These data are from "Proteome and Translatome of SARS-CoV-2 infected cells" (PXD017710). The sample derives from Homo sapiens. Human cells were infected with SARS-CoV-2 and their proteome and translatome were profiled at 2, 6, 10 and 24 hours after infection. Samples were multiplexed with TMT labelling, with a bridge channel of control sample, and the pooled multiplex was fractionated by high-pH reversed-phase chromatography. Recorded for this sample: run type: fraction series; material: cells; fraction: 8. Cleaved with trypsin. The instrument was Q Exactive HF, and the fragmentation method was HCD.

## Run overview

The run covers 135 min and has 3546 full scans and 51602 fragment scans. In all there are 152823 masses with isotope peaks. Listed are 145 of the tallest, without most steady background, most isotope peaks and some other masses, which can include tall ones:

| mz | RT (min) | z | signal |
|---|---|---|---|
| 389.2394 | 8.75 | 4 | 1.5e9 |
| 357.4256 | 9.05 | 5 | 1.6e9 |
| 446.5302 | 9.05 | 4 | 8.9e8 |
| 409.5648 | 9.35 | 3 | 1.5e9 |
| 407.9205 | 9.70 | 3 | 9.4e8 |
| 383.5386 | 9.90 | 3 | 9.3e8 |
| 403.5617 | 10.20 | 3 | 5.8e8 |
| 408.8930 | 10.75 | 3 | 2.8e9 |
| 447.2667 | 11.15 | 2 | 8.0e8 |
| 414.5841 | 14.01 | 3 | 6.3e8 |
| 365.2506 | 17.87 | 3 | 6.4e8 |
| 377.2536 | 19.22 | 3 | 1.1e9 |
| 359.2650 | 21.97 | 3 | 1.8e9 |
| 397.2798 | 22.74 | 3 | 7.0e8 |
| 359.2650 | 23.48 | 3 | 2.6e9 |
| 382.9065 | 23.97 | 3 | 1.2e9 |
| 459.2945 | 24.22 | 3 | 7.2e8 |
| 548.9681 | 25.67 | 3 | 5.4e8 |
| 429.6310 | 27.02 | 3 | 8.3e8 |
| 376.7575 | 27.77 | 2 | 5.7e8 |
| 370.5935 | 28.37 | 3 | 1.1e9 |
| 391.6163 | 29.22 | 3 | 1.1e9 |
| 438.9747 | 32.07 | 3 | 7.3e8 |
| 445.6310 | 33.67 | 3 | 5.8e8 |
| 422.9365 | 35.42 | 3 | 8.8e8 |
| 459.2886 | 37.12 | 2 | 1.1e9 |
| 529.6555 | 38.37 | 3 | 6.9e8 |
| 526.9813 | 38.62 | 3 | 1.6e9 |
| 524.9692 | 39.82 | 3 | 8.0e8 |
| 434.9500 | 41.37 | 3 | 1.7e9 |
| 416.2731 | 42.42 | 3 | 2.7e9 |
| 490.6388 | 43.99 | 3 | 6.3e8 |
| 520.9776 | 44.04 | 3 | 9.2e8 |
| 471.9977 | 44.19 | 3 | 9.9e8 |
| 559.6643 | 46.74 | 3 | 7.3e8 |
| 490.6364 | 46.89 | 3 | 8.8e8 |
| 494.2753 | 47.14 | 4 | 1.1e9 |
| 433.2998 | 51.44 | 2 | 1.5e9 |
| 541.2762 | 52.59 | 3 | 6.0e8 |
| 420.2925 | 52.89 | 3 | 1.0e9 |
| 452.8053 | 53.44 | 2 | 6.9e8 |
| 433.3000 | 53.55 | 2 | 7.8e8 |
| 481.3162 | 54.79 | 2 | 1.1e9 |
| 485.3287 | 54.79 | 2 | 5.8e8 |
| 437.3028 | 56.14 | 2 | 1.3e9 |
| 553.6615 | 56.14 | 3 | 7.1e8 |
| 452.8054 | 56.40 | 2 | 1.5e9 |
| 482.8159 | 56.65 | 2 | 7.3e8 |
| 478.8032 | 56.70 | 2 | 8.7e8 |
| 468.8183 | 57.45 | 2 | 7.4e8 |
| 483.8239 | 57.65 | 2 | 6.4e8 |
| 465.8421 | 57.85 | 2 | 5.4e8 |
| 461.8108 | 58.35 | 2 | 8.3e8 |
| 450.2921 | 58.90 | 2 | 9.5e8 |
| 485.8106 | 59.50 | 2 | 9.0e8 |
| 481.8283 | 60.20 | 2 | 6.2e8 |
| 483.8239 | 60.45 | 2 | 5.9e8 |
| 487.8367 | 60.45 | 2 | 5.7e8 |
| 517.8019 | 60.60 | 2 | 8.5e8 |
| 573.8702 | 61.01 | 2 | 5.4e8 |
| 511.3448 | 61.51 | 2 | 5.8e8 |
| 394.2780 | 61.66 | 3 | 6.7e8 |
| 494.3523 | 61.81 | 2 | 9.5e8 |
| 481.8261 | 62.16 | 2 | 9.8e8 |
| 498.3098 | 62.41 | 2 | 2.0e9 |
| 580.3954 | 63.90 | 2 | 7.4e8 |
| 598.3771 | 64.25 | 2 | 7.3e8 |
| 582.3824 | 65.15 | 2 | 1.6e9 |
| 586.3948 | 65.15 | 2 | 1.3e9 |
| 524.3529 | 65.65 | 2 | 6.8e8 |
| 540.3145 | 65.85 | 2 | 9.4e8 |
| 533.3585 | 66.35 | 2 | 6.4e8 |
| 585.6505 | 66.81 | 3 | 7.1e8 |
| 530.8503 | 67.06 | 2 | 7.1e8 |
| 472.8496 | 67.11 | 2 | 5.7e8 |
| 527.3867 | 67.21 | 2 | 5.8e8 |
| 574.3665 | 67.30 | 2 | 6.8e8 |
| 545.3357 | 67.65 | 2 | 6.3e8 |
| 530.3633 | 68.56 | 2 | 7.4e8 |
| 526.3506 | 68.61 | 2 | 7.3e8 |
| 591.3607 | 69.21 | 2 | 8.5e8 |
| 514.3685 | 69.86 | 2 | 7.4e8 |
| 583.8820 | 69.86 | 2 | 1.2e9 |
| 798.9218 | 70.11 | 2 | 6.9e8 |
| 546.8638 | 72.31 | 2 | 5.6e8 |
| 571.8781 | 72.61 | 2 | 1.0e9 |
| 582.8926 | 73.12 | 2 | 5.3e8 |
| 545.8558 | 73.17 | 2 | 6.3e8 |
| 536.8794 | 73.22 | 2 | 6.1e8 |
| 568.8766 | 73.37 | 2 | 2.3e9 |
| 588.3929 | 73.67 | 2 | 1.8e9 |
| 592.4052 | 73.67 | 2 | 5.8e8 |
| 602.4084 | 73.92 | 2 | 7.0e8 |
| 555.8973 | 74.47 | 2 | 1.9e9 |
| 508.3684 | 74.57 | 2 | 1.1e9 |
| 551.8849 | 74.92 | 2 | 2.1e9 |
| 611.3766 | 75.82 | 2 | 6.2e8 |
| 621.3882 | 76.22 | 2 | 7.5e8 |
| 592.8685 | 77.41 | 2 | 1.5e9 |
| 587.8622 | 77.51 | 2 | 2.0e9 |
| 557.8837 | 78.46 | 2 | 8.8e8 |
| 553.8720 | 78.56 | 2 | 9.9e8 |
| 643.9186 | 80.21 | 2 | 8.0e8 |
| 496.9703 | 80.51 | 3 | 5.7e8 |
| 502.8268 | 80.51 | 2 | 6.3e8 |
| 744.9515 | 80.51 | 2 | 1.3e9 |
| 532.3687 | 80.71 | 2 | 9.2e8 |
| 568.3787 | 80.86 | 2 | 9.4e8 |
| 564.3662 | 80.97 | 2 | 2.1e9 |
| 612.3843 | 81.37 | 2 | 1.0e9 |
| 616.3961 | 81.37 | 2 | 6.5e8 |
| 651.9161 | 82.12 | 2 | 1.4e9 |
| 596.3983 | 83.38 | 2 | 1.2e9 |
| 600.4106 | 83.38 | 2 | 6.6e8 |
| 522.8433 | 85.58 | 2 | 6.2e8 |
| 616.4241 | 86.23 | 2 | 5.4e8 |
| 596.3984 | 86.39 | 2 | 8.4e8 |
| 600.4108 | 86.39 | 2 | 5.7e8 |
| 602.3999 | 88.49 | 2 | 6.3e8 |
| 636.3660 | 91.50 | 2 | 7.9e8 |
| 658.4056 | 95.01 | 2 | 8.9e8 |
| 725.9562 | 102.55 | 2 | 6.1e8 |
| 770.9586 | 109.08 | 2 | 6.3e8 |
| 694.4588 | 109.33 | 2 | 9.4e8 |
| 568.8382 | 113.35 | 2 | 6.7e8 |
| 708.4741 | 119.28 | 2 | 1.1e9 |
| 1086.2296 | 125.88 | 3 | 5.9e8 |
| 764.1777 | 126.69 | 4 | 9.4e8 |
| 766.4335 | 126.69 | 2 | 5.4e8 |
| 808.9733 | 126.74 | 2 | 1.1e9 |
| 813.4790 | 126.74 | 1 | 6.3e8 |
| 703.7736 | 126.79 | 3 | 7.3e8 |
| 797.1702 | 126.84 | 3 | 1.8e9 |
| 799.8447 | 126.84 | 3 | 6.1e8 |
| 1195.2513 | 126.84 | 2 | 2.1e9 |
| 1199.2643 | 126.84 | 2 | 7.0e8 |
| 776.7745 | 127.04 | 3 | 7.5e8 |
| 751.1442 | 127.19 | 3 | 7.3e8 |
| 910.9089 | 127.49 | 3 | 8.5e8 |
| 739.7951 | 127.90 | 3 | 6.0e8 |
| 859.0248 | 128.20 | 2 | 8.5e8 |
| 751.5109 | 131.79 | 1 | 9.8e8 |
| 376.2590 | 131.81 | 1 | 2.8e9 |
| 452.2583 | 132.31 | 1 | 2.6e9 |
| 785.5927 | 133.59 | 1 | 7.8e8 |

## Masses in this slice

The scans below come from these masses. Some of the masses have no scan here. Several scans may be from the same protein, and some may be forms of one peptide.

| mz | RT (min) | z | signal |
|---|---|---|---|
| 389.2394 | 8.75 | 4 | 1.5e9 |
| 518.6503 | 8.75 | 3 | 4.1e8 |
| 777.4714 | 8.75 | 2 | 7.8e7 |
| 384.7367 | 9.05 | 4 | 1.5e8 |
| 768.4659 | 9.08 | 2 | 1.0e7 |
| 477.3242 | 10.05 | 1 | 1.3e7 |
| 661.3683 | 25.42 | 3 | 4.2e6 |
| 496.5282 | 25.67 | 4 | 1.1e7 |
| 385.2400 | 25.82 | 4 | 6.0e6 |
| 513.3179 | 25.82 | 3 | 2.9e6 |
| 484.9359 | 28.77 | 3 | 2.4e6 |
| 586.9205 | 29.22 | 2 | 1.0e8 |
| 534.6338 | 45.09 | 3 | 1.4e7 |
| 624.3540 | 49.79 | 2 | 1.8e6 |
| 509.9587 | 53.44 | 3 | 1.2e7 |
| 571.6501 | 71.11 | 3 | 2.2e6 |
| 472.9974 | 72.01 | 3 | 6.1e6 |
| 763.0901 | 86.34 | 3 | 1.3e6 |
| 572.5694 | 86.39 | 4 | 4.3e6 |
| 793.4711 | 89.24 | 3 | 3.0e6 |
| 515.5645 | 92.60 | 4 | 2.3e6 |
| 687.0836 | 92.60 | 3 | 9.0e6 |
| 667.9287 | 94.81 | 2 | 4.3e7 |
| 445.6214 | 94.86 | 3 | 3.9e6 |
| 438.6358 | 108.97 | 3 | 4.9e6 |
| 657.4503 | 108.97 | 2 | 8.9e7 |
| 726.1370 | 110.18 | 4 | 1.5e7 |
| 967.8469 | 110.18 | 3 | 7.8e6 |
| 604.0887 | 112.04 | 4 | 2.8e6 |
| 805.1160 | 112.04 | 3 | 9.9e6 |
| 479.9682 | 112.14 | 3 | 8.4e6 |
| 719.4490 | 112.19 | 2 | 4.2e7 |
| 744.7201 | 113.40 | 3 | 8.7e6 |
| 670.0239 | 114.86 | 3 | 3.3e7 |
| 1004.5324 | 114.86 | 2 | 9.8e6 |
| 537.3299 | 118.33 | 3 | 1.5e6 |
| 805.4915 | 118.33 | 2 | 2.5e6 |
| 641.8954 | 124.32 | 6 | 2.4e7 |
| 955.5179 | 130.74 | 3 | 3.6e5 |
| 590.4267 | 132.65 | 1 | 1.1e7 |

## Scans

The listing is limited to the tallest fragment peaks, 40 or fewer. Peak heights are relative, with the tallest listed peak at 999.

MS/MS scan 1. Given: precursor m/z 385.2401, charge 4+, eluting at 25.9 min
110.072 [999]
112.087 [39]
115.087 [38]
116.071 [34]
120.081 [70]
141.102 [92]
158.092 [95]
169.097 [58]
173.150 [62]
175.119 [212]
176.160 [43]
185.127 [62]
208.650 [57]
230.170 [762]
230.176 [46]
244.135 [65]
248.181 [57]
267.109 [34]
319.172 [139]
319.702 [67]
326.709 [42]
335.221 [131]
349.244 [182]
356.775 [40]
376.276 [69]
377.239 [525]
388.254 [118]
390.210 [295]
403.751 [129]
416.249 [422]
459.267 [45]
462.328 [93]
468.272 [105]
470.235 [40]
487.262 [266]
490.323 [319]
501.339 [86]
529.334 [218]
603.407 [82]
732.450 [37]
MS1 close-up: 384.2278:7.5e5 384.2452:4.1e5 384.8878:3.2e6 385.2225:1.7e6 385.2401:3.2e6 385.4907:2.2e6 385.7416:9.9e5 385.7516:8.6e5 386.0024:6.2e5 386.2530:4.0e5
Putative IDs:
* (tmt)-FLLEHHK(tmt)R 99%
Marked peaks:
110.072: imm H
112.087: imm R-17
120.081: imm F
158.092: y1-17
175.119: y1
230.170: intact tag
267.109: int. EH
326.709: y3-17^2
335.221: y3^2
349.244: a1
377.239: b1
403.751: y4^2
459.267: y5-18^2
462.328: a2
468.272: y5^2
490.323: b2
603.407: b3
732.450: b4

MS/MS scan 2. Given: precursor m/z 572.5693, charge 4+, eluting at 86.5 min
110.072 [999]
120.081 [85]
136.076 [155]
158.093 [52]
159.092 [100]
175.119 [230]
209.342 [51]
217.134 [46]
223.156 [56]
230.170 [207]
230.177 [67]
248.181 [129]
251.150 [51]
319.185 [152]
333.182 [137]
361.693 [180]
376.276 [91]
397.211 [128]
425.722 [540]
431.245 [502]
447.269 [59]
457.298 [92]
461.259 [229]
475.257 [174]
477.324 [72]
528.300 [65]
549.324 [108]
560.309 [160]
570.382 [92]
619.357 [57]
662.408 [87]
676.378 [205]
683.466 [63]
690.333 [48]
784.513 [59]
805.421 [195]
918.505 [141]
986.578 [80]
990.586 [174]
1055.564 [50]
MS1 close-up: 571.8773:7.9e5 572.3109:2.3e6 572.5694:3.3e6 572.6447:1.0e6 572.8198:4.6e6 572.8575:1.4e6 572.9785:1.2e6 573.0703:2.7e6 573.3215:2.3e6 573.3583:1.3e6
Putative IDs:
* (tmt)-SGGPHGAGVLGLHLEGPFISR 99%
Marked peaks:
110.072: imm H
120.081: imm F
158.093: y1-17
175.119: y1
223.156: int. LH-28
230.170: intact tag
251.150: int. LH
333.182: b5^2
361.693: b6^2
397.211: b7^2
425.722: b8^2
431.245: b3
475.257: b9^2
528.300: b4
560.309: b11^2
619.357: y5
676.378: y6
805.421: y7
918.505: y8
1055.564: y9

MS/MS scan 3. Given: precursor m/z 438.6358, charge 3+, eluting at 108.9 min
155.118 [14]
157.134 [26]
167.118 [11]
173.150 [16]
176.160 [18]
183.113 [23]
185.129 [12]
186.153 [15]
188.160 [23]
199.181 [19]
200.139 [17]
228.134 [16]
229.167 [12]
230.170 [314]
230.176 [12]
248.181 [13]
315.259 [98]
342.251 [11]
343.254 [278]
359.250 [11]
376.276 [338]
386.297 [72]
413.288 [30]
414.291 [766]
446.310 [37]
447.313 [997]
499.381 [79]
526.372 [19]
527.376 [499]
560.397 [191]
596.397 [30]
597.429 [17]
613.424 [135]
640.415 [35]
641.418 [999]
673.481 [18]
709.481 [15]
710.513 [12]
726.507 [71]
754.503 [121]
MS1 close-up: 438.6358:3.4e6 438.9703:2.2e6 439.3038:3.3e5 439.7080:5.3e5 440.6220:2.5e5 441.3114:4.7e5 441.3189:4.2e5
Putative IDs:
* (tmt)-LAINLLAK(tmt) 99%
Marked peaks:
157.134: int. AI-28
185.129: int. AI
200.139: int. IN-28
228.134: int. IN
230.170: intact tag
315.259: a1
343.254: b1
359.250: y1-17
376.276: y1
386.297: a2
414.291: b2
447.313: y2
499.381: a3
527.376: b3
560.397: y3
613.424: a4
641.418: b4
673.481: y4
726.507: a5
754.503: b5

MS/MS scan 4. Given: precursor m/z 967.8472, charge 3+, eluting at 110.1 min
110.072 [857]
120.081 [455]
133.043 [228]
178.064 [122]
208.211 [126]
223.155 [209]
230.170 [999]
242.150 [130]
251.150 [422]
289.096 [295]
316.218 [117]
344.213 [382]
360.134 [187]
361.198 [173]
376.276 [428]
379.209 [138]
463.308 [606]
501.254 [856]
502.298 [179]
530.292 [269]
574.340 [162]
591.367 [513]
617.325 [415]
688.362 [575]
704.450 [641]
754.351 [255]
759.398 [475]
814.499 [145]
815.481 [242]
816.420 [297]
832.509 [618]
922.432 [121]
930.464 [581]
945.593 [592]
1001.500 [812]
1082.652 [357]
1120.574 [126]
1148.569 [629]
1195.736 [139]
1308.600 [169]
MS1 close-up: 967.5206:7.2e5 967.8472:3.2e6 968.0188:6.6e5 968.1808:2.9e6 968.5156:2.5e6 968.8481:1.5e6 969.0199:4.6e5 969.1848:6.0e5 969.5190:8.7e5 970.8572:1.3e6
Putative IDs:
* (tmt)-NWSAAGNAFC(cam)QAAQLHLQLQSK(tmt) 99%
Marked peaks:
110.072: imm H
120.081: imm F
133.043: imm C(cam)
223.155: y2-18^2
230.170: intact tag
242.150: int. QL
251.150: int. LH
289.096: int. C(cam)Q
316.218: a1
344.213: b1
360.134: int. C(cam)QA
376.276: y1
379.209: int. QLH
463.308: y2
502.298: a2
530.292: b2
574.340: y3-17
591.367: y3
617.325: b3
688.362: b4
704.450: y4
759.398: b5
814.499: y5-18
815.481: y5-17
816.420: b6
832.509: y5
930.464: b7
945.593: y6
1001.500: b8
1082.652: y7
1120.574: a9
1148.569: b9
1195.736: y8
1308.600: b10

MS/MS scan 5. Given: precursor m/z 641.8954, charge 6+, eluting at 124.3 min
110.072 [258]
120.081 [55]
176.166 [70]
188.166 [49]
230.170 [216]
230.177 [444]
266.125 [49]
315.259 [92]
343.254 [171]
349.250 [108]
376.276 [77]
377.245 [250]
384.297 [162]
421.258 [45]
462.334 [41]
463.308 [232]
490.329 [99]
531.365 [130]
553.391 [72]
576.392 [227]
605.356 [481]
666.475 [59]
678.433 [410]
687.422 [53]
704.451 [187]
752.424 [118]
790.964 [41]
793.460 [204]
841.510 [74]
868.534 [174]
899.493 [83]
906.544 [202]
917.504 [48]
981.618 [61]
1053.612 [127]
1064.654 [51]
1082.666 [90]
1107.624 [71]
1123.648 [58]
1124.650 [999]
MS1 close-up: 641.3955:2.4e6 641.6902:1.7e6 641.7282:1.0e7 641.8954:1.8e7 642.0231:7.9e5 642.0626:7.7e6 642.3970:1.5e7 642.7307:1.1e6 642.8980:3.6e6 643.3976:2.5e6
Putative IDs: unknown
A peptide near this m/z would explain some peaks: (tmt)-IPLLSDLTHQISK(tmt), charge 3, m/z 641.73; its peaks: y1 376.276, y2 463.308, b3 553.391, y3 576.392, b4 666.475, y4 704.451, y5 841.510, b6 868.534, b7 981.618, b8 1082.666

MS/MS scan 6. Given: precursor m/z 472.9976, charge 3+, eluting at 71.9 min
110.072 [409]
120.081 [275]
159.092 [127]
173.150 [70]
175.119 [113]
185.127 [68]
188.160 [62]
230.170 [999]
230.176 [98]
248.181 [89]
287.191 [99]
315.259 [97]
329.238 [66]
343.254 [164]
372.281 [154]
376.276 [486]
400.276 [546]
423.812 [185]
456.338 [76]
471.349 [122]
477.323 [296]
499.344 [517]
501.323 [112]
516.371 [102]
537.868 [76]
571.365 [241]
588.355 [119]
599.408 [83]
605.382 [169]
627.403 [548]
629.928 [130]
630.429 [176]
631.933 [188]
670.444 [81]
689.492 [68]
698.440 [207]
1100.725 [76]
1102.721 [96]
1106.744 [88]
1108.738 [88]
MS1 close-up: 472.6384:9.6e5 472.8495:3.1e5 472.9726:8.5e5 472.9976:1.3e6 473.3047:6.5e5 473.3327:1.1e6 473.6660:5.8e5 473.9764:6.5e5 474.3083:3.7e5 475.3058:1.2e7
Putative IDs: unassigned

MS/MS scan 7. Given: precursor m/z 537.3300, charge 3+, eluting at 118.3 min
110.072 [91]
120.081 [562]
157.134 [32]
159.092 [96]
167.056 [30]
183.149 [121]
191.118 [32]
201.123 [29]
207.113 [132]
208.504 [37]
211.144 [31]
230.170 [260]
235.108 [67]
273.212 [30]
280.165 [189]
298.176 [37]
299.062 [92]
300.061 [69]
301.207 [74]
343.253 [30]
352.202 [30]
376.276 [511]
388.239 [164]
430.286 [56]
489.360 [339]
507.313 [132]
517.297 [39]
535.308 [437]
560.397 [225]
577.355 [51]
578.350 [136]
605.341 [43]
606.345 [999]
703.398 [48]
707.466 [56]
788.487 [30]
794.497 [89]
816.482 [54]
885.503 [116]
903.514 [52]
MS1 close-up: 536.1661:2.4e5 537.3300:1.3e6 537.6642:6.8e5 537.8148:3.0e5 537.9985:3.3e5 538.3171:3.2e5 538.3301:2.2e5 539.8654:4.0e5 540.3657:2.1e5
Putative IDs:
* (tmt)-ASFAPISFAIK(tmt) 99%
Marked peaks:
120.081: imm F
183.149: int. PI-28
201.123: int. IS
207.113: int. SF-28
211.144: int. PI
230.170: intact tag
235.108: int. SF
273.212: a1
280.165: int. PIS-18
298.176: int. PIS
301.207: b1
376.276: y1
388.239: b2
489.360: y2
507.313: a3
517.297: b3-18
535.308: b3
560.397: y3
578.350: a4
606.345: b4
703.398: b5
707.466: y4
788.487: a6
794.497: y5
816.482: b6
885.503: b7-18
903.514: b7

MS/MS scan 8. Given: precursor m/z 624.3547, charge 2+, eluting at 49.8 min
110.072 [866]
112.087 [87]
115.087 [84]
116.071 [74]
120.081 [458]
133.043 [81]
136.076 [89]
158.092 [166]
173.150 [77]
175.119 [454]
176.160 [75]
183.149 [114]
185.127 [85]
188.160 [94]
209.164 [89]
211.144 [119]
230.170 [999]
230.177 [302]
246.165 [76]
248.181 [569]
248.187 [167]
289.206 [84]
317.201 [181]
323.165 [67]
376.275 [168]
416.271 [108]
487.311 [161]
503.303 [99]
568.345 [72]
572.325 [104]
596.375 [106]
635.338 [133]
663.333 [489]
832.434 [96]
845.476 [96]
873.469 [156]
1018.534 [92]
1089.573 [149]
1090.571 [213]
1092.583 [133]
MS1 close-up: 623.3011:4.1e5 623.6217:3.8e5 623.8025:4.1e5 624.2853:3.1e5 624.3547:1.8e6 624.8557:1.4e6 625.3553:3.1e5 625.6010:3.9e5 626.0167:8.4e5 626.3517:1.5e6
Putative IDs:
* (tmt)-SVSC(cam)PLLSR 99%
Marked peaks:
112.087: imm R-17
133.043: imm C(cam)
158.092: y1-17
175.119: y1
230.170: intact tag
289.206: a1
317.201: b1
416.271: b2
503.303: b3
568.345: y5-17
635.338: a4
663.333: b4
832.434: y7
845.476: a6
873.469: b6

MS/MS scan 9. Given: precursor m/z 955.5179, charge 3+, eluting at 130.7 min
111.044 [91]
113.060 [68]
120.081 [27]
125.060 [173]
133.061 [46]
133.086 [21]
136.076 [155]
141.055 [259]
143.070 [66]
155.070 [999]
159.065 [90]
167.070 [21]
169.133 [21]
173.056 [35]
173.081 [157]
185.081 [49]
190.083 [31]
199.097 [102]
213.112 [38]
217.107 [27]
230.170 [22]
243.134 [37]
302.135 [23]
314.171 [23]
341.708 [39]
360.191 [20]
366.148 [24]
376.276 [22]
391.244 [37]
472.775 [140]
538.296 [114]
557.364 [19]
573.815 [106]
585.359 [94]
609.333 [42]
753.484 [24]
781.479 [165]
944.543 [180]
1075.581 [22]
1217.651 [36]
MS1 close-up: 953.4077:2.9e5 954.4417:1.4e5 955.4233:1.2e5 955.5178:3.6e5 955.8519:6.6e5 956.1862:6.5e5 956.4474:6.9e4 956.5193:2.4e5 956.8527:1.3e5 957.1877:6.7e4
Putative IDs:
* (tmt)-VGAGAPVYMAAVLEYLTAEILELAGN 90%
Marked peaks:
133.061: y1
136.076: imm Y
173.056: y2-17
190.083: y2
230.170: intact tag
302.135: int. TAE
314.171: int. AEI
360.191: int. PVY
366.148: int. YMA
557.364: a5
585.359: b5
753.484: a7
781.479: b7
944.543: b8
1075.581: b9
1217.651: b11

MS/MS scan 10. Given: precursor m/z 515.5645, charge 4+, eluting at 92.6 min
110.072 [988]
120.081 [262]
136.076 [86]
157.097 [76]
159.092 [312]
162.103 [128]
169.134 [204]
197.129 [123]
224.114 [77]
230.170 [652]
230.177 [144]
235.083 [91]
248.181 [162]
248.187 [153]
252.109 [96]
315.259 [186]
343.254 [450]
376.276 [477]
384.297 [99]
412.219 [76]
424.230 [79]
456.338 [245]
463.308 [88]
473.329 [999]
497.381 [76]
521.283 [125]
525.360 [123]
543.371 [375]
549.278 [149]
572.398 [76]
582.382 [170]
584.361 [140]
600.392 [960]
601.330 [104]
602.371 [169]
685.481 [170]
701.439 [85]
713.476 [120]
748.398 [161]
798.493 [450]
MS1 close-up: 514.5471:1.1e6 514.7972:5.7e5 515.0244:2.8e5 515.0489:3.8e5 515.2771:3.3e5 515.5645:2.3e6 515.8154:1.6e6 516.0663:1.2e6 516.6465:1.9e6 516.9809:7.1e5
Putative IDs:
* (tmt)-LISGLPSLNHPVEPK(tmt) 99%
Marked peaks:
110.072: imm H
169.134: int. PV-28
197.129: int. PV
224.114: int. NH-28
230.170: intact tag
252.109: int. NH
315.259: a1
343.254: b1
376.276: y1
412.219: int. PSLN
456.338: b2
473.329: y2
525.360: b3-18
543.371: b3
549.278: int. PSLNH
572.398: a4
582.382: b4-18
584.361: y3-18
600.392: b4
602.371: y3
685.481: a5
701.439: y4
713.476: b5
798.493: y5

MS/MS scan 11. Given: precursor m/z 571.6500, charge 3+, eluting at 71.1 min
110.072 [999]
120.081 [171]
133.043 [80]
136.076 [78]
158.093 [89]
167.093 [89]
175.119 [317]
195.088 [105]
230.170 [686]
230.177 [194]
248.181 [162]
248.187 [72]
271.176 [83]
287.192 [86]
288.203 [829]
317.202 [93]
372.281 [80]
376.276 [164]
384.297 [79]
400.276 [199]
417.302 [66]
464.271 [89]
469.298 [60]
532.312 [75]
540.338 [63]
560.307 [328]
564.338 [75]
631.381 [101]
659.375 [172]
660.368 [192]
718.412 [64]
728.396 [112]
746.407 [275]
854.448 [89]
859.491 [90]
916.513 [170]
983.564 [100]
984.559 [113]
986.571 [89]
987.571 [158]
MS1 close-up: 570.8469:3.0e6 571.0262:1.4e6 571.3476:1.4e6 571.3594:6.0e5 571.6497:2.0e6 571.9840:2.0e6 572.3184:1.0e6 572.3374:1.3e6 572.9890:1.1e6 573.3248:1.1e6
Putative IDs:
* (tmt)-GIC(cam)VSLGHSVADLR 99%
Marked peaks:
110.072: imm H
133.043: imm C(cam)
158.093: y1-17
167.093: int. GH-28
175.119: y1
195.088: int. GH
230.170: intact tag
271.176: y2-17
287.192: b1
288.203: y2
372.281: a2
400.276: b2
532.312: a3
560.307: b3
631.381: a4
659.375: b4
660.368: y6
718.412: a5
728.396: b5-18
746.407: b5
854.448: y8
859.491: b6
916.513: b7

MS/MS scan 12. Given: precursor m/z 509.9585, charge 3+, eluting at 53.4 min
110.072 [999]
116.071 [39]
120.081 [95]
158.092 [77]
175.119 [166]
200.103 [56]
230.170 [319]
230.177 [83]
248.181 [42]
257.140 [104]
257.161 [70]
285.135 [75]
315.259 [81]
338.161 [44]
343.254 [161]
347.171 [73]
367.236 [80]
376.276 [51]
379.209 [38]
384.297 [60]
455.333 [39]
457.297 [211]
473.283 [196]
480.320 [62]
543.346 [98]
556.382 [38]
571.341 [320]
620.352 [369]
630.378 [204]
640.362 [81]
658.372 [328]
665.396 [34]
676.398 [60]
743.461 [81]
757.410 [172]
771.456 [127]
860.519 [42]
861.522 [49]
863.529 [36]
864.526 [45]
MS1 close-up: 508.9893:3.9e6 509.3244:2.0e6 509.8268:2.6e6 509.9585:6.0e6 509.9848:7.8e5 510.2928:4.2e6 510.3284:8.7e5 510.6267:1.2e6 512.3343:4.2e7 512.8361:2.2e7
Putative IDs:
* (tmt)-LNNSLHFAQVR 99%
Marked peaks:
110.072: imm H
120.081: imm F
158.092: y1-17
175.119: y1
200.103: int. AQ
230.170: intact tag
257.140: int. HF-28
257.161: y2-17
285.135: int. HF
315.259: a1
343.254: b1
347.171: int. FAQ
379.209: y6^2
457.297: b2
473.283: y4
543.346: a3
571.341: b3
620.352: y5
630.378: a4
640.362: b4-18
658.372: b4
743.461: a5
757.410: y6
771.456: b5

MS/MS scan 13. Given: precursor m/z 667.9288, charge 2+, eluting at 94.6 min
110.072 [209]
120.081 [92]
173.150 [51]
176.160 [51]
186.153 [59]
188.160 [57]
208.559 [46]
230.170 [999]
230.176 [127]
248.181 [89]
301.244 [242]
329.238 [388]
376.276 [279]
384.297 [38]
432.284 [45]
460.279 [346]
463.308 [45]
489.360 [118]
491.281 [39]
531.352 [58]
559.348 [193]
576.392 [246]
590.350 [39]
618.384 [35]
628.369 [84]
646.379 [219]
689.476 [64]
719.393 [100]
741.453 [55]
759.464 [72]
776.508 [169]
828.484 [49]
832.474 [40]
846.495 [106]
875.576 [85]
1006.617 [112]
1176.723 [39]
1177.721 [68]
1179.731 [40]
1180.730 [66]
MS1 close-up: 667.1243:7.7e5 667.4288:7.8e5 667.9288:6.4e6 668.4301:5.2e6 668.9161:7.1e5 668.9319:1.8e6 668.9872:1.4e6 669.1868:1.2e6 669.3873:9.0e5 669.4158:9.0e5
Putative IDs:
* (tmt)-VMVSISLK(tmt) 99%
Marked peaks:
230.170: intact tag
301.244: a1
329.238: b1
376.276: y1
432.284: a2
460.279: b2
489.360: y2
531.352: a3
559.348: b3
576.392: y3
618.384: a4
628.369: b4-18
646.379: b4
689.476: y4
741.453: b5-18
759.464: b5
776.508: y5
828.484: b6-18
846.495: b6
875.576: y6
1006.617: y7

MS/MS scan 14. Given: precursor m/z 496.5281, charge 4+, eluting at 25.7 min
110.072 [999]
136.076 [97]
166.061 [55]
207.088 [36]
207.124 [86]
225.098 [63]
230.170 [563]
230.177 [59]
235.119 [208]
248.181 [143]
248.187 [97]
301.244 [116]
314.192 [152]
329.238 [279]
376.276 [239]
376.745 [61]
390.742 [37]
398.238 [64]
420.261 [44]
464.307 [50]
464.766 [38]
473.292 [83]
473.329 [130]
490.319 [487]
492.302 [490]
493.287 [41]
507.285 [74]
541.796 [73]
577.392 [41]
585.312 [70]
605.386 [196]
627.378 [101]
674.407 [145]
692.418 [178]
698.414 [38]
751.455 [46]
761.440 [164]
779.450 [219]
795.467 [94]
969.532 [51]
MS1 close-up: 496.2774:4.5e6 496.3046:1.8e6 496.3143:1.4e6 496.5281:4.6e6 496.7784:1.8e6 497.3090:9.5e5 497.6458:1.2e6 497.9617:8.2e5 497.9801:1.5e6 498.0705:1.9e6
Putative IDs:
* (tmt)-VYISSPHSSPAHNK(tmt) isolated at M+1 99%
Marked peaks:
110.072: imm H
136.076: imm Y
207.088: int. HS-18
207.124: int. PH-28
225.098: int. HS
230.170: intact tag
235.119: int. PH
301.244: a1
314.192: y3^2
329.238: b1
376.276: y1
398.238: y5^2
464.307: a2
473.292: y2-17
490.319: y2
492.302: b2
507.285: b7^2
541.796: b8-18^2
577.392: a3
585.312: b9-18^2
605.386: b3
627.378: y3
674.407: b4-18
692.418: b4
698.414: y4
751.455: a5
761.440: b5-18
779.450: b5
795.467: y5
969.532: y7

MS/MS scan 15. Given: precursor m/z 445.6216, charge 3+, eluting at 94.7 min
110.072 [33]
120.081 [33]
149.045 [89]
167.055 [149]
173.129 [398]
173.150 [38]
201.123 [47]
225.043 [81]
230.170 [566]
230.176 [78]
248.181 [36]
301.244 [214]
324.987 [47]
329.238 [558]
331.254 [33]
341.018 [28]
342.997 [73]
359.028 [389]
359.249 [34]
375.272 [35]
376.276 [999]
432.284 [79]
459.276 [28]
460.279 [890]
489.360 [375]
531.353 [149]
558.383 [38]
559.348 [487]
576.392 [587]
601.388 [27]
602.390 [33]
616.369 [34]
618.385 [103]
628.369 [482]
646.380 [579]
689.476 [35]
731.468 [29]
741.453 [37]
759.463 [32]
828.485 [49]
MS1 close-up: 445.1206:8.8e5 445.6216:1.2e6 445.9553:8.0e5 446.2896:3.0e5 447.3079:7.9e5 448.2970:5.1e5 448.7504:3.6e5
The same neutral mass as scan 13, in a different charge state and at about the same time. The peaks in common include that scan's b2, b3, b4, b5, y1, y2, y3 and y4.
Putative IDs:
* (tmt)-VMVSISLK(tmt) 99%
Marked peaks:
173.129: int. SI-28
201.123: int. SI
230.170: intact tag
301.244: a1
329.238: b1
359.249: y1-17
376.276: y1
432.284: a2
460.279: b2
489.360: y2
531.353: a3
558.383: y3-18
559.348: b3
576.392: y3
618.385: a4
628.369: b4-18
646.380: b4
689.476: y4
731.468: a5
741.453: b5-18
759.463: b5
828.485: b6-18

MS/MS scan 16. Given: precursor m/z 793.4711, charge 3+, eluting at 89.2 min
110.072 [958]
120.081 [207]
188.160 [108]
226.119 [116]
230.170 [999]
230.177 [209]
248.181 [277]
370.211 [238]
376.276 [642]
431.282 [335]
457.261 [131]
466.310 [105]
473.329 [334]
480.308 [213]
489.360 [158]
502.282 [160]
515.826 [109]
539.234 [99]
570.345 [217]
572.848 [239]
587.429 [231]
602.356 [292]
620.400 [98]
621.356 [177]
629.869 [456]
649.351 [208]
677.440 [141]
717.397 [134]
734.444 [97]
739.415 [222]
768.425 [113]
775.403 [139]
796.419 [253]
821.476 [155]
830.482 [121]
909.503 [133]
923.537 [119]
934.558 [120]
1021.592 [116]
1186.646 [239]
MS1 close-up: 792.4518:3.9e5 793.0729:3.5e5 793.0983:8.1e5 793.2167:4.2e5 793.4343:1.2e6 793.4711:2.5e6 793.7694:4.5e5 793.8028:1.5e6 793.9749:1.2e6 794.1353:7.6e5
Putative IDs:
* (tmt)-K(tmt)PFQANNVSLSNMIK(tmt) 99%
Marked peaks:
120.081: imm F
230.170: intact tag
376.276: y1
480.308: b4^2
489.360: y2
515.826: b5^2
572.848: b6^2
587.429: b1
620.400: y3
621.356: b7-17^2
629.869: b7^2
734.444: y4
821.476: y5
934.558: y6
1021.592: y7

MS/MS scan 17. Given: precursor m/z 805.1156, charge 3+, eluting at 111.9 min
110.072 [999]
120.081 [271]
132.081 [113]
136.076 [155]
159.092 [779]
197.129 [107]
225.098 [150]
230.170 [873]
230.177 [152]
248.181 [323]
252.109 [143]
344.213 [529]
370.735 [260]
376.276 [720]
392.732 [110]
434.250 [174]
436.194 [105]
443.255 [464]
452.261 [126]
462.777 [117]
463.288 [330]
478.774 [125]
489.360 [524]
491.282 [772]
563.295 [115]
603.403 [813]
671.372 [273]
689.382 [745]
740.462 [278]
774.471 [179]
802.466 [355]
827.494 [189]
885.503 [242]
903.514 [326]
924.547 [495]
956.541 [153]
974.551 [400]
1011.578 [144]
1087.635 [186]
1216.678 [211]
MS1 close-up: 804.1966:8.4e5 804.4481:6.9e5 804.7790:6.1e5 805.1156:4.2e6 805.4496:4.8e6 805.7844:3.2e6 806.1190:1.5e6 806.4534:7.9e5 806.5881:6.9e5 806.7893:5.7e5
Putative IDs:
* (tmt)-NFPTITALEWSPSHNLK(tmt) 99%
Marked peaks:
110.072: imm H
120.081: imm F
159.092: imm W
225.098: int. SH
230.170: intact tag
252.109: int. HN
344.213: b1
370.735: y4^2
376.276: y1
436.194: int. PSHN
462.777: y6^2
463.288: a2
489.360: y2
491.282: b2
603.403: y3
671.372: b4-18
689.382: b4
740.462: y4
774.471: a5
802.466: b5
827.494: y5
885.503: b6-18
903.514: b6
924.547: y6
956.541: b7-18
974.551: b7
1011.578: y7
1087.635: b8
1216.678: b9

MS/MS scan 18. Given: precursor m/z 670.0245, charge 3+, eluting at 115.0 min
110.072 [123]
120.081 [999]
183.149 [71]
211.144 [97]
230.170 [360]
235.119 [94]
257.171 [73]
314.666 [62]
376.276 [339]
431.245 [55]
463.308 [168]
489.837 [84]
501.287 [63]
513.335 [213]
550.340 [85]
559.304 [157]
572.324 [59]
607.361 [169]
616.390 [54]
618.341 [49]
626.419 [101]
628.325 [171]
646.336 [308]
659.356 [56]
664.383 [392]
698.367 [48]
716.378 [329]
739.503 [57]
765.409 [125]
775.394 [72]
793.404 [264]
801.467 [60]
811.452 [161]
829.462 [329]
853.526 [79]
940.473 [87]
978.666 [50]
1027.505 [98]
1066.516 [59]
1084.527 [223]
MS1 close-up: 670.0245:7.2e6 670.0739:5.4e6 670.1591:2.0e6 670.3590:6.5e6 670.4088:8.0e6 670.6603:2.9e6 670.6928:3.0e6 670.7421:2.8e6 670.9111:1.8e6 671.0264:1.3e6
Putative IDs:
* (tmt)-NSQSFFSGLFGGSSK(tmt) 99%
Marked peaks:
120.081: imm F
230.170: intact tag
376.276: y1
431.245: b2
463.308: y2
550.340: y3
559.304: b3
607.361: y4
618.341: a4
628.325: b4-18
646.336: b4
664.383: y5
716.378: y12-18^2
765.409: a5
775.394: b5-18
793.404: b5
811.452: y6
940.473: b6
1027.505: b7
1066.516: b8-18
1084.527: b8

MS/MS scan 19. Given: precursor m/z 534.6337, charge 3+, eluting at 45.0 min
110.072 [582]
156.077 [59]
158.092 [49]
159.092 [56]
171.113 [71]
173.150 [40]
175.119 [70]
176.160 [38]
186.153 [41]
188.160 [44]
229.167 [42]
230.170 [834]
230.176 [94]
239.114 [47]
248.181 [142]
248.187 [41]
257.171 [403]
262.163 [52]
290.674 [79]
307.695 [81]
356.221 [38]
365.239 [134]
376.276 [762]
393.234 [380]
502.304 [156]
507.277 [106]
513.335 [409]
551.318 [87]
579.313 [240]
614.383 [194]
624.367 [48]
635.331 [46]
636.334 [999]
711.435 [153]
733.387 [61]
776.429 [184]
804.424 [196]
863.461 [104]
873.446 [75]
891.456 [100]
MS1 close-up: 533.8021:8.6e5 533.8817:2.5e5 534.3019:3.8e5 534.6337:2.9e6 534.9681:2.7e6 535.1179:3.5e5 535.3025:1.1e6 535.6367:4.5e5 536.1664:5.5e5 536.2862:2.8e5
Putative IDs:
* (tmt)-YWGPASPTHK(tmt) 99%
Marked peaks:
110.072: imm H
159.092: imm W
230.170: intact tag
239.114: int. TH
257.171: y2^2
307.695: y3^2
356.221: y4^2
365.239: a1
376.276: y1
393.234: b1
513.335: y2
551.318: a2
579.313: b2
614.383: y3
636.334: b3
711.435: y4
733.387: b4
776.429: a5
804.424: b5
863.461: a6
873.446: b6-18
891.456: b6

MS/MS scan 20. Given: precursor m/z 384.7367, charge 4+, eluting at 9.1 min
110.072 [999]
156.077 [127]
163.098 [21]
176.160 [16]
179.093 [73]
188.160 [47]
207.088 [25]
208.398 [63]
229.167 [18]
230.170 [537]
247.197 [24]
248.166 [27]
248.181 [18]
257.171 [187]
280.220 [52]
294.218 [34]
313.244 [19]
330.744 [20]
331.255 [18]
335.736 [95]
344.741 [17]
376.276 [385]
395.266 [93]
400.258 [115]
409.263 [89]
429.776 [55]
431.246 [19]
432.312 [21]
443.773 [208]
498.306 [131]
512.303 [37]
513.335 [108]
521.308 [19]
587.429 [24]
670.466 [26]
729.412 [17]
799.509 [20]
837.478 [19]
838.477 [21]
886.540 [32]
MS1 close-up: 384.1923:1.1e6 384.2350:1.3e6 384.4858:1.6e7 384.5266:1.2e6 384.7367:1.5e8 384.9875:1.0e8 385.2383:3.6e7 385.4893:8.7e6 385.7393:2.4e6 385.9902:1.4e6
Putative IDs: unknown

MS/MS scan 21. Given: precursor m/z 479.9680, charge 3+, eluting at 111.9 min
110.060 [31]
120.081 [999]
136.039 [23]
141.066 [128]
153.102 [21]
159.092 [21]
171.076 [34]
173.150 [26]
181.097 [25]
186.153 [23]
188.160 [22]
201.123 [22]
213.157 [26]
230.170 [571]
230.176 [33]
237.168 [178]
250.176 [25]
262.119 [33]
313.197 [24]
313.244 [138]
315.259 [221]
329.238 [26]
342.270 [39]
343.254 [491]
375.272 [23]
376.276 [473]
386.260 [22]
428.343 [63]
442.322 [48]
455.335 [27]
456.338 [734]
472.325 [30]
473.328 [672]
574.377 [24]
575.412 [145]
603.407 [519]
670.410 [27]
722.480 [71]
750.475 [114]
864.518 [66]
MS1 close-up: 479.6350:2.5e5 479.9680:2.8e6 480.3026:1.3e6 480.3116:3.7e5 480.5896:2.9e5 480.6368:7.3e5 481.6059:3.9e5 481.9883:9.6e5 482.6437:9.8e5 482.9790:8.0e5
Putative IDs:
* (tmt)-ILFFNTPK(tmt) 99%
Marked peaks:
120.081: imm F
230.170: intact tag
237.168: y2^2
262.119: int. FN
315.259: a1
343.254: b1
376.276: y1
428.343: a2
456.338: b2
473.328: y2
574.377: y3
575.412: a3
603.407: b3
670.410: y4-18
722.480: a4
750.475: b4
864.518: b5

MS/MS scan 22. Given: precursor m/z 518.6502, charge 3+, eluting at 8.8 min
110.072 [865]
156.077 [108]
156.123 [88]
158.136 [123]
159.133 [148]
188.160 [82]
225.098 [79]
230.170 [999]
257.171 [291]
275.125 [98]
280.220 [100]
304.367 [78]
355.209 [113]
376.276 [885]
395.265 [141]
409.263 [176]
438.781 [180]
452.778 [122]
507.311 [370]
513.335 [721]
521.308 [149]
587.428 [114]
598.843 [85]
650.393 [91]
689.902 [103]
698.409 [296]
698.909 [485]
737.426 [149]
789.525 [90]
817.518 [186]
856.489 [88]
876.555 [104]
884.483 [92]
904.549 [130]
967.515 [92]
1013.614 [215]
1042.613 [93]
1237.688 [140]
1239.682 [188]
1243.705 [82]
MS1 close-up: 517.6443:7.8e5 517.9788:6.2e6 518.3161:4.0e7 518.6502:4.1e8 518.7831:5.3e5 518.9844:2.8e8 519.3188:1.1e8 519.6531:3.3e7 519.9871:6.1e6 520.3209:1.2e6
Putative IDs:
* (tmt)-K(tmt)TESHHK(tmt) 99%
Marked peaks:
110.072: imm H
225.098: int. SH
230.170: intact tag
257.171: y2^2
275.125: int. HH
376.276: y1
409.263: b3^2
452.778: b4^2
513.335: y2
521.308: b5^2
587.428: b1
650.393: y3
737.426: y4
789.525: a3
817.518: b3
876.555: a4
904.549: b4
967.515: y6

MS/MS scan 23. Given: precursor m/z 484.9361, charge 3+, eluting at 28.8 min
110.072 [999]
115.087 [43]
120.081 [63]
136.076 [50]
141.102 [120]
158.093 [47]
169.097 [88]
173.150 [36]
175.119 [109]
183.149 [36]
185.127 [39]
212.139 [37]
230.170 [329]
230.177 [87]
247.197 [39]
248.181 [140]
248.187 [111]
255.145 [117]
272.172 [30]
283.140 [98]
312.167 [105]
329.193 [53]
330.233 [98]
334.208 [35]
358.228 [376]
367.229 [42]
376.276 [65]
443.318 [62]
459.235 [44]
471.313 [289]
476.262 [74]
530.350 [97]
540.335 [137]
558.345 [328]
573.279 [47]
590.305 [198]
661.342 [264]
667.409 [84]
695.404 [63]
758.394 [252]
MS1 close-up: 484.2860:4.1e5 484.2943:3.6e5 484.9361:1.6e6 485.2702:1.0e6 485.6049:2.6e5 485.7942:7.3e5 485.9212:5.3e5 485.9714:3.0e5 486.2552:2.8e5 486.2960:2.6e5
Putative IDs:
* (tmt)-QLSHPANFGPR 99%
Marked peaks:
110.072: imm H
120.081: imm F
141.102: int. PA-28
158.093: y1-17
169.097: int. PA
175.119: y1
230.170: intact tag
255.145: y2-17
272.172: y2
283.140: int. PAN
312.167: y3-17
329.193: y3
330.233: a1
358.228: b1
443.318: a2
459.235: y4-17
471.313: b2
476.262: y4
530.350: a3
540.335: b3-18
558.345: b3
573.279: y5-17
590.305: y5
661.342: y6
667.409: a4
695.404: b4
758.394: y7

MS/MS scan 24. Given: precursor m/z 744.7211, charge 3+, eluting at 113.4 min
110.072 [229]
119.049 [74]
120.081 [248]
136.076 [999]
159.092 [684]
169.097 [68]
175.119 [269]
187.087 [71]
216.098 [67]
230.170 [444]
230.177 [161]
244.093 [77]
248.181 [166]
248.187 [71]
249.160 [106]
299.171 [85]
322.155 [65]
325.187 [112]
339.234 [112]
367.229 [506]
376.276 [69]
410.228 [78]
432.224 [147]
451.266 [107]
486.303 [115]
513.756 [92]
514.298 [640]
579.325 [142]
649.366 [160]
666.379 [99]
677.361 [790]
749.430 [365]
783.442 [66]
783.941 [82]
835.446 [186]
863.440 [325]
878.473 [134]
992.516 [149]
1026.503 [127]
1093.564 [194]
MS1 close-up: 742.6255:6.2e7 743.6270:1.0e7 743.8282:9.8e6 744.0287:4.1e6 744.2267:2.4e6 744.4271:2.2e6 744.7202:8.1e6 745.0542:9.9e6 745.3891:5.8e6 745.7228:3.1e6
Putative IDs:
* (tmt)-HFYWYLTNEGIQYLR 99%
Marked peaks:
110.072: imm H
120.081: imm F
136.076: imm Y
159.092: imm W
175.119: y1
216.098: int. TN
230.170: intact tag
244.093: int. NE
299.171: int. GIQ
339.234: a1
367.229: b1
432.224: b4^2
451.266: y3
486.303: a2
513.756: b5^2
514.298: b2
579.325: y4
649.366: a3
677.361: b3
749.430: y6
835.446: a4
863.440: b4
878.473: y7
992.516: y8
1026.503: b5
1093.564: y9

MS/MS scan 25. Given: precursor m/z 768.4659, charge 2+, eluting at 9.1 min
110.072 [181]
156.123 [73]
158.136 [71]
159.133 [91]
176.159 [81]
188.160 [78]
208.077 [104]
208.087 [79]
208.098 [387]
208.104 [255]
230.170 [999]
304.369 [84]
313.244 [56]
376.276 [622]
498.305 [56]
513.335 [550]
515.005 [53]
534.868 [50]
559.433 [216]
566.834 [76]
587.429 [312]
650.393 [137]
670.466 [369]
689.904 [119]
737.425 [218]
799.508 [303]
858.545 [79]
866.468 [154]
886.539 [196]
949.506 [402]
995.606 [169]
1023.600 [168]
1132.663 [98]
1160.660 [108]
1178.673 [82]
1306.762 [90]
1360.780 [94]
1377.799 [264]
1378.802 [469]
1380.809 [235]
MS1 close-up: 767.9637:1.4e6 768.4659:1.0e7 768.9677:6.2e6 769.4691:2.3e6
Compared with scan 22, this peptide measures about 18.01 Da lighter. The peaks in common include scan 22's b1, y1, y2, y3 and y4. Moved by the same mass: that scan's b3 to 799.508, b4 to 886.539, y6 to 949.506.
Putative IDs:
* (tmt)-K(tmt)T(-h2o)ESHHK(tmt) 90%
Marked peaks:
110.072: imm H
230.170: intact tag
376.276: y1
513.335: y2
559.433: a1
587.429: b1
650.393: y3
670.466: b2
737.425: y4
799.508: b3
858.545: a4
866.468: y5
886.539: b4
949.506: y6
995.606: a5
1023.600: b5
1132.663: a6
1160.660: b6

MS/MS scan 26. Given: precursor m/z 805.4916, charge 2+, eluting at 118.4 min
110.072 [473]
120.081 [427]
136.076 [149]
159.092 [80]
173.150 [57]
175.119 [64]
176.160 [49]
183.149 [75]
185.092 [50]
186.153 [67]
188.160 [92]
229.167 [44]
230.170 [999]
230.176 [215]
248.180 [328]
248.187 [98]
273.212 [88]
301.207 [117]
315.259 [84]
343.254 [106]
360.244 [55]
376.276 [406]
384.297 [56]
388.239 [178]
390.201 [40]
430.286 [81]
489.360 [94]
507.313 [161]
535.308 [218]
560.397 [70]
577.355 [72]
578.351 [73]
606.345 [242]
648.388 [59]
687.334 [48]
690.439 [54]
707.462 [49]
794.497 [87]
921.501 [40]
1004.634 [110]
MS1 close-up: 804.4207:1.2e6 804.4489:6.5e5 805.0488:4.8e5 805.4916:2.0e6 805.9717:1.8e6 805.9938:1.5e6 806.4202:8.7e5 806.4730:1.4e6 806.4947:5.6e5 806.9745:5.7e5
Same neutral mass as scan 7, at another charge and at about the same time. The peaks in common include that scan's b2, b3, b4, y1, y2, y3, y4 and y5.
Putative IDs:
* (tmt)-ASFAPISFAIK(tmt) 99%
Marked peaks:
120.081: imm F
230.170: intact tag
273.212: a1
301.207: b1
360.244: a2
376.276: y1
388.239: b2
489.360: y2
507.313: a3
535.308: b3
560.397: y3
578.351: a4
606.345: b4
690.439: y4-17
707.462: y4
794.497: y5
1004.634: y7

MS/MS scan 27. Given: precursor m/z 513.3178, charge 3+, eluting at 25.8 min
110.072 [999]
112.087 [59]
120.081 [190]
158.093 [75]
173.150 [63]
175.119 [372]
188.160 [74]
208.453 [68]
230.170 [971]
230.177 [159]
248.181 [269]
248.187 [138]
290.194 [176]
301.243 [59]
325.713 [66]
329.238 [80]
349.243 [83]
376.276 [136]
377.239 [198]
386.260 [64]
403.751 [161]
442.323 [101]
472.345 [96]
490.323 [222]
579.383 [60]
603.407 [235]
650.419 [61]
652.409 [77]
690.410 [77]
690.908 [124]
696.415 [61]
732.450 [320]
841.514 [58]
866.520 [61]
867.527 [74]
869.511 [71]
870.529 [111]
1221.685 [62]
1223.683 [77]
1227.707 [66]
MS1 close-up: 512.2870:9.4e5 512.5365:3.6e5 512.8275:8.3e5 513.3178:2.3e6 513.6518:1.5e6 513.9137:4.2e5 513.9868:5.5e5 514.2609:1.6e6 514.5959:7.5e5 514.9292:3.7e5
Same neutral mass as scan 1, at another charge and at about the same time. The peaks in common include that scan's b1, b2, b3, b4, y1 and y4^2.
Putative IDs:
* (tmt)-FLLEHHK(tmt)R 99%
Marked peaks:
110.072: imm H
112.087: imm R-17
120.081: imm F
158.093: y1-17
175.119: y1
230.170: intact tag
349.243: a1
377.239: b1
403.751: y4^2
490.323: b2
603.407: b3
652.409: y3-17
732.450: b4
841.514: a5
869.511: b5

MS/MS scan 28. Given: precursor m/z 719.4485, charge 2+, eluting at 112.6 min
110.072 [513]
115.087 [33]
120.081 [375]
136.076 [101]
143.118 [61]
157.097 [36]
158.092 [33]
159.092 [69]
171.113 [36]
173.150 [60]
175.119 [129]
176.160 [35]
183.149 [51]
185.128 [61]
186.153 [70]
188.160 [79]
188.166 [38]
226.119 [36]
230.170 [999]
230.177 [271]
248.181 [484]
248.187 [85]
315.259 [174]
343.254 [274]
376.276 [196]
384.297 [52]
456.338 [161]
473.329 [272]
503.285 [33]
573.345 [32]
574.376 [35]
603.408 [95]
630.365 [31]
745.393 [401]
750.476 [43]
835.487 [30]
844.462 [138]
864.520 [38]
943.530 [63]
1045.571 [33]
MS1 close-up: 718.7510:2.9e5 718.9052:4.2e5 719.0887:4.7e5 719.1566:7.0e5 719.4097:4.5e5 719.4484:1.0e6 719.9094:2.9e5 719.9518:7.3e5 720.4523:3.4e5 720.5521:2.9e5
The same neutral mass as scan 21, in a different charge state. Shared peaks include that scan's b1, b2, b3, b4, b5, y1, y2 and y3.
Putative IDs:
* (tmt)-ILFFNTPK(tmt) 99%
Marked peaks:
120.081: imm F
230.170: intact tag
315.259: a1
343.254: b1
376.276: y1
456.338: b2
473.329: y2
574.376: y3
603.408: b3
750.476: b4
835.487: y5
864.520: b5

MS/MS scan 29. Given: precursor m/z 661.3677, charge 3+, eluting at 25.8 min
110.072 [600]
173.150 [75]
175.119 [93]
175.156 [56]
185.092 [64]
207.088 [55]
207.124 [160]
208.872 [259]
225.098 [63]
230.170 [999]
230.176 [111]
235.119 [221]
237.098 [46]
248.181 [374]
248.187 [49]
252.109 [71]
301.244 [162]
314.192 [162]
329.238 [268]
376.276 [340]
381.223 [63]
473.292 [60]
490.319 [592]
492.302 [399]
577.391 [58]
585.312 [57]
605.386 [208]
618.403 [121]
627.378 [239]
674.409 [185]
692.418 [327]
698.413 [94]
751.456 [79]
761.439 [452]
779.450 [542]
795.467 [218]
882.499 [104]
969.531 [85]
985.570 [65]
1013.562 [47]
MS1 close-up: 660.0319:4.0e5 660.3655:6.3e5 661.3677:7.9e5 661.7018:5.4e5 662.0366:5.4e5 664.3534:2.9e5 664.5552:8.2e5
Putative IDs:
* (tmt)-VYISSPHSSPAHNK(tmt) 99%
Marked peaks:
110.072: imm H
185.092: int. SP
207.088: int. HS-18
207.124: int. PH-28
225.098: int. HS
230.170: intact tag
235.119: int. PH
252.109: int. HN
301.244: a1
314.192: y3^2
329.238: b1
376.276: y1
473.292: y2-17
490.319: y2
492.302: b2
577.391: a3
585.312: b9-18^2
605.386: b3
627.378: y3
674.409: b4-18
692.418: b4
698.413: y4
751.456: a5
761.439: b5-18
779.450: b5
795.467: y5
882.499: y6
969.531: y7
985.570: a7
1013.562: b7

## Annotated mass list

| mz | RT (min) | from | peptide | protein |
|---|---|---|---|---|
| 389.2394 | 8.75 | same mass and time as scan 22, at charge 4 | (tmt)-K(tmt)TESHHK(tmt) | H2AC18 (or a close relative) |
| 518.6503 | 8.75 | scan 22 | (tmt)-K(tmt)TESHHK(tmt) | H2AC18 (or a close relative) |
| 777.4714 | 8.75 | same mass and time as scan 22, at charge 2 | (tmt)-K(tmt)TESHHK(tmt) | H2AC18 (or a close relative) |
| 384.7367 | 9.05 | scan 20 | unknown | - |
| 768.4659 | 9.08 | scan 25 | (tmt)-K(tmt)T(-h2o)ESHHK(tmt) | H2AC18 (or a close relative) |
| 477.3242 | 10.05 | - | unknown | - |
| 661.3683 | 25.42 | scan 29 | (tmt)-VYISSPHSSPAHNK(tmt) | WDR11 |
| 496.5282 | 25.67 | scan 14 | (tmt)-VYISSPHSSPAHNK(tmt) isolated at M+1 | WDR11 |
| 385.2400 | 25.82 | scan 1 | (tmt)-FLLEHHK(tmt)R | DCUN1D1 |
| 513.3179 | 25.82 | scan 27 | (tmt)-FLLEHHK(tmt)R | DCUN1D1 |
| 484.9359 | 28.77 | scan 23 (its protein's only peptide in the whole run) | (tmt)-QLSHPANFGPR | MRPS25 (rests on one peptide) |
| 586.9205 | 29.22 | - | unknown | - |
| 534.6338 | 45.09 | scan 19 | (tmt)-YWGPASPTHK(tmt) | EPS8L2 |
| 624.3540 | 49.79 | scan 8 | (tmt)-SVSC(cam)PLLSR | EPS8L2 |
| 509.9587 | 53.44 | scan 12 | (tmt)-LNNSLHFAQVR | NAA25 |
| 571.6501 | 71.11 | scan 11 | (tmt)-GIC(cam)VSLGHSVADLR | AMDHD2 |
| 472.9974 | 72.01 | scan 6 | unknown | - |
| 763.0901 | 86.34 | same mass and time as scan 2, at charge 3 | (tmt)-SGGPHGAGVLGLHLEGPFISR | AMDHD2 |
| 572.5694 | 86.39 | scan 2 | (tmt)-SGGPHGAGVLGLHLEGPFISR | AMDHD2 |
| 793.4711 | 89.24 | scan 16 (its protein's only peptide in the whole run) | (tmt)-K(tmt)PFQANNVSLSNMIK(tmt) | GBA2 (rests on one peptide) |
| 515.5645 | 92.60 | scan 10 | (tmt)-LISGLPSLNHPVEPK(tmt) | NAA25 |
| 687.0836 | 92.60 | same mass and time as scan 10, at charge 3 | (tmt)-LISGLPSLNHPVEPK(tmt) | NAA25 |
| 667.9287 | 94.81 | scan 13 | (tmt)-VMVSISLK(tmt) | ARPC2 |
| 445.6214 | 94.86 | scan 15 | (tmt)-VMVSISLK(tmt) | ARPC2 |
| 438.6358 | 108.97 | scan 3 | (tmt)-LAINLLAK(tmt) | EPS8L2 |
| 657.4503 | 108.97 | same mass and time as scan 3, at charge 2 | (tmt)-LAINLLAK(tmt) | EPS8L2 |
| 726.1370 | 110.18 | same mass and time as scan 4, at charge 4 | (tmt)-NWSAAGNAFC(cam)QAAQLHLQLQSK(tmt) | NAPA |
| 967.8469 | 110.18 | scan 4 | (tmt)-NWSAAGNAFC(cam)QAAQLHLQLQSK(tmt) | NAPA |
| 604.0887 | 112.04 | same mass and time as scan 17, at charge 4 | (tmt)-NFPTITALEWSPSHNLK(tmt) | WDR11 |
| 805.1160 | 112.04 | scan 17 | (tmt)-NFPTITALEWSPSHNLK(tmt) | WDR11 |
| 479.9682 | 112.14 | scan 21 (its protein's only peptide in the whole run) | (tmt)-ILFFNTPK(tmt) | PSMD8 (rests on one peptide) |
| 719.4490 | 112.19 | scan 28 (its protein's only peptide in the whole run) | (tmt)-ILFFNTPK(tmt) | PSMD8 (rests on one peptide) |
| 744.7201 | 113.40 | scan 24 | (tmt)-HFYWYLTNEGIQYLR | RPS10 |
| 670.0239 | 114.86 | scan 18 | (tmt)-NSQSFFSGLFGGSSK(tmt) | NAPA |
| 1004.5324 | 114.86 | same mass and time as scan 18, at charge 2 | (tmt)-NSQSFFSGLFGGSSK(tmt) | NAPA |
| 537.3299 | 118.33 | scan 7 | (tmt)-ASFAPISFAIK(tmt) | SFSWAP |
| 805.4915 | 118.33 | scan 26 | (tmt)-ASFAPISFAIK(tmt) | SFSWAP |
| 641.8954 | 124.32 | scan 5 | unknown | - |
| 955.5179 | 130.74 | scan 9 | (tmt)-VGAGAPVYMAAVLEYLTAEILELAGN | H2AC18 (or a close relative) |
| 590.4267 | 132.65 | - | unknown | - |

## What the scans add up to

- Scans 2 and 11: 2 peptides of N-acetylglucosamine-6-phosphate deacetylase (AMDHD2, Q9Y303). These scans cover residues 129-149 and 204-217 of its 409 residues.
- Scans 3, 8 and 19: 3 peptides of Epidermal growth factor receptor kinase substrate 8-like protein 2 (EPS8L2, Q9H6S3). These scans cover residues 323-330, 366-374 and 565-574 of its 715 residues.
- Scans 4 and 18: 2 peptides of Alpha-soluble NSF attachment protein (NAPA, P54920). These scans cover residues 23-37 and 57-78 of its 295 residues.
- Scans 9, 22 and 25: 2 peptides of Histone H2A type 2-A (H2AC18, Q6FI13). These scans cover residues 44-69 and 120-126 of its 130 residues. Each could also come from a close relative.
- Scans 10 and 12: 2 peptides of N-alpha-acetyltransferase 25, NatB auxiliary subunit (NAA25, Q14CX7). These scans cover residues 603-613 and 696-710 of its 972 residues.
- Scans 14, 17 and 29: 2 peptides of WD repeat-containing protein 11 (WDR11, Q9BZH6). These scans cover residues 201-214 and 609-625 of its 1224 residues.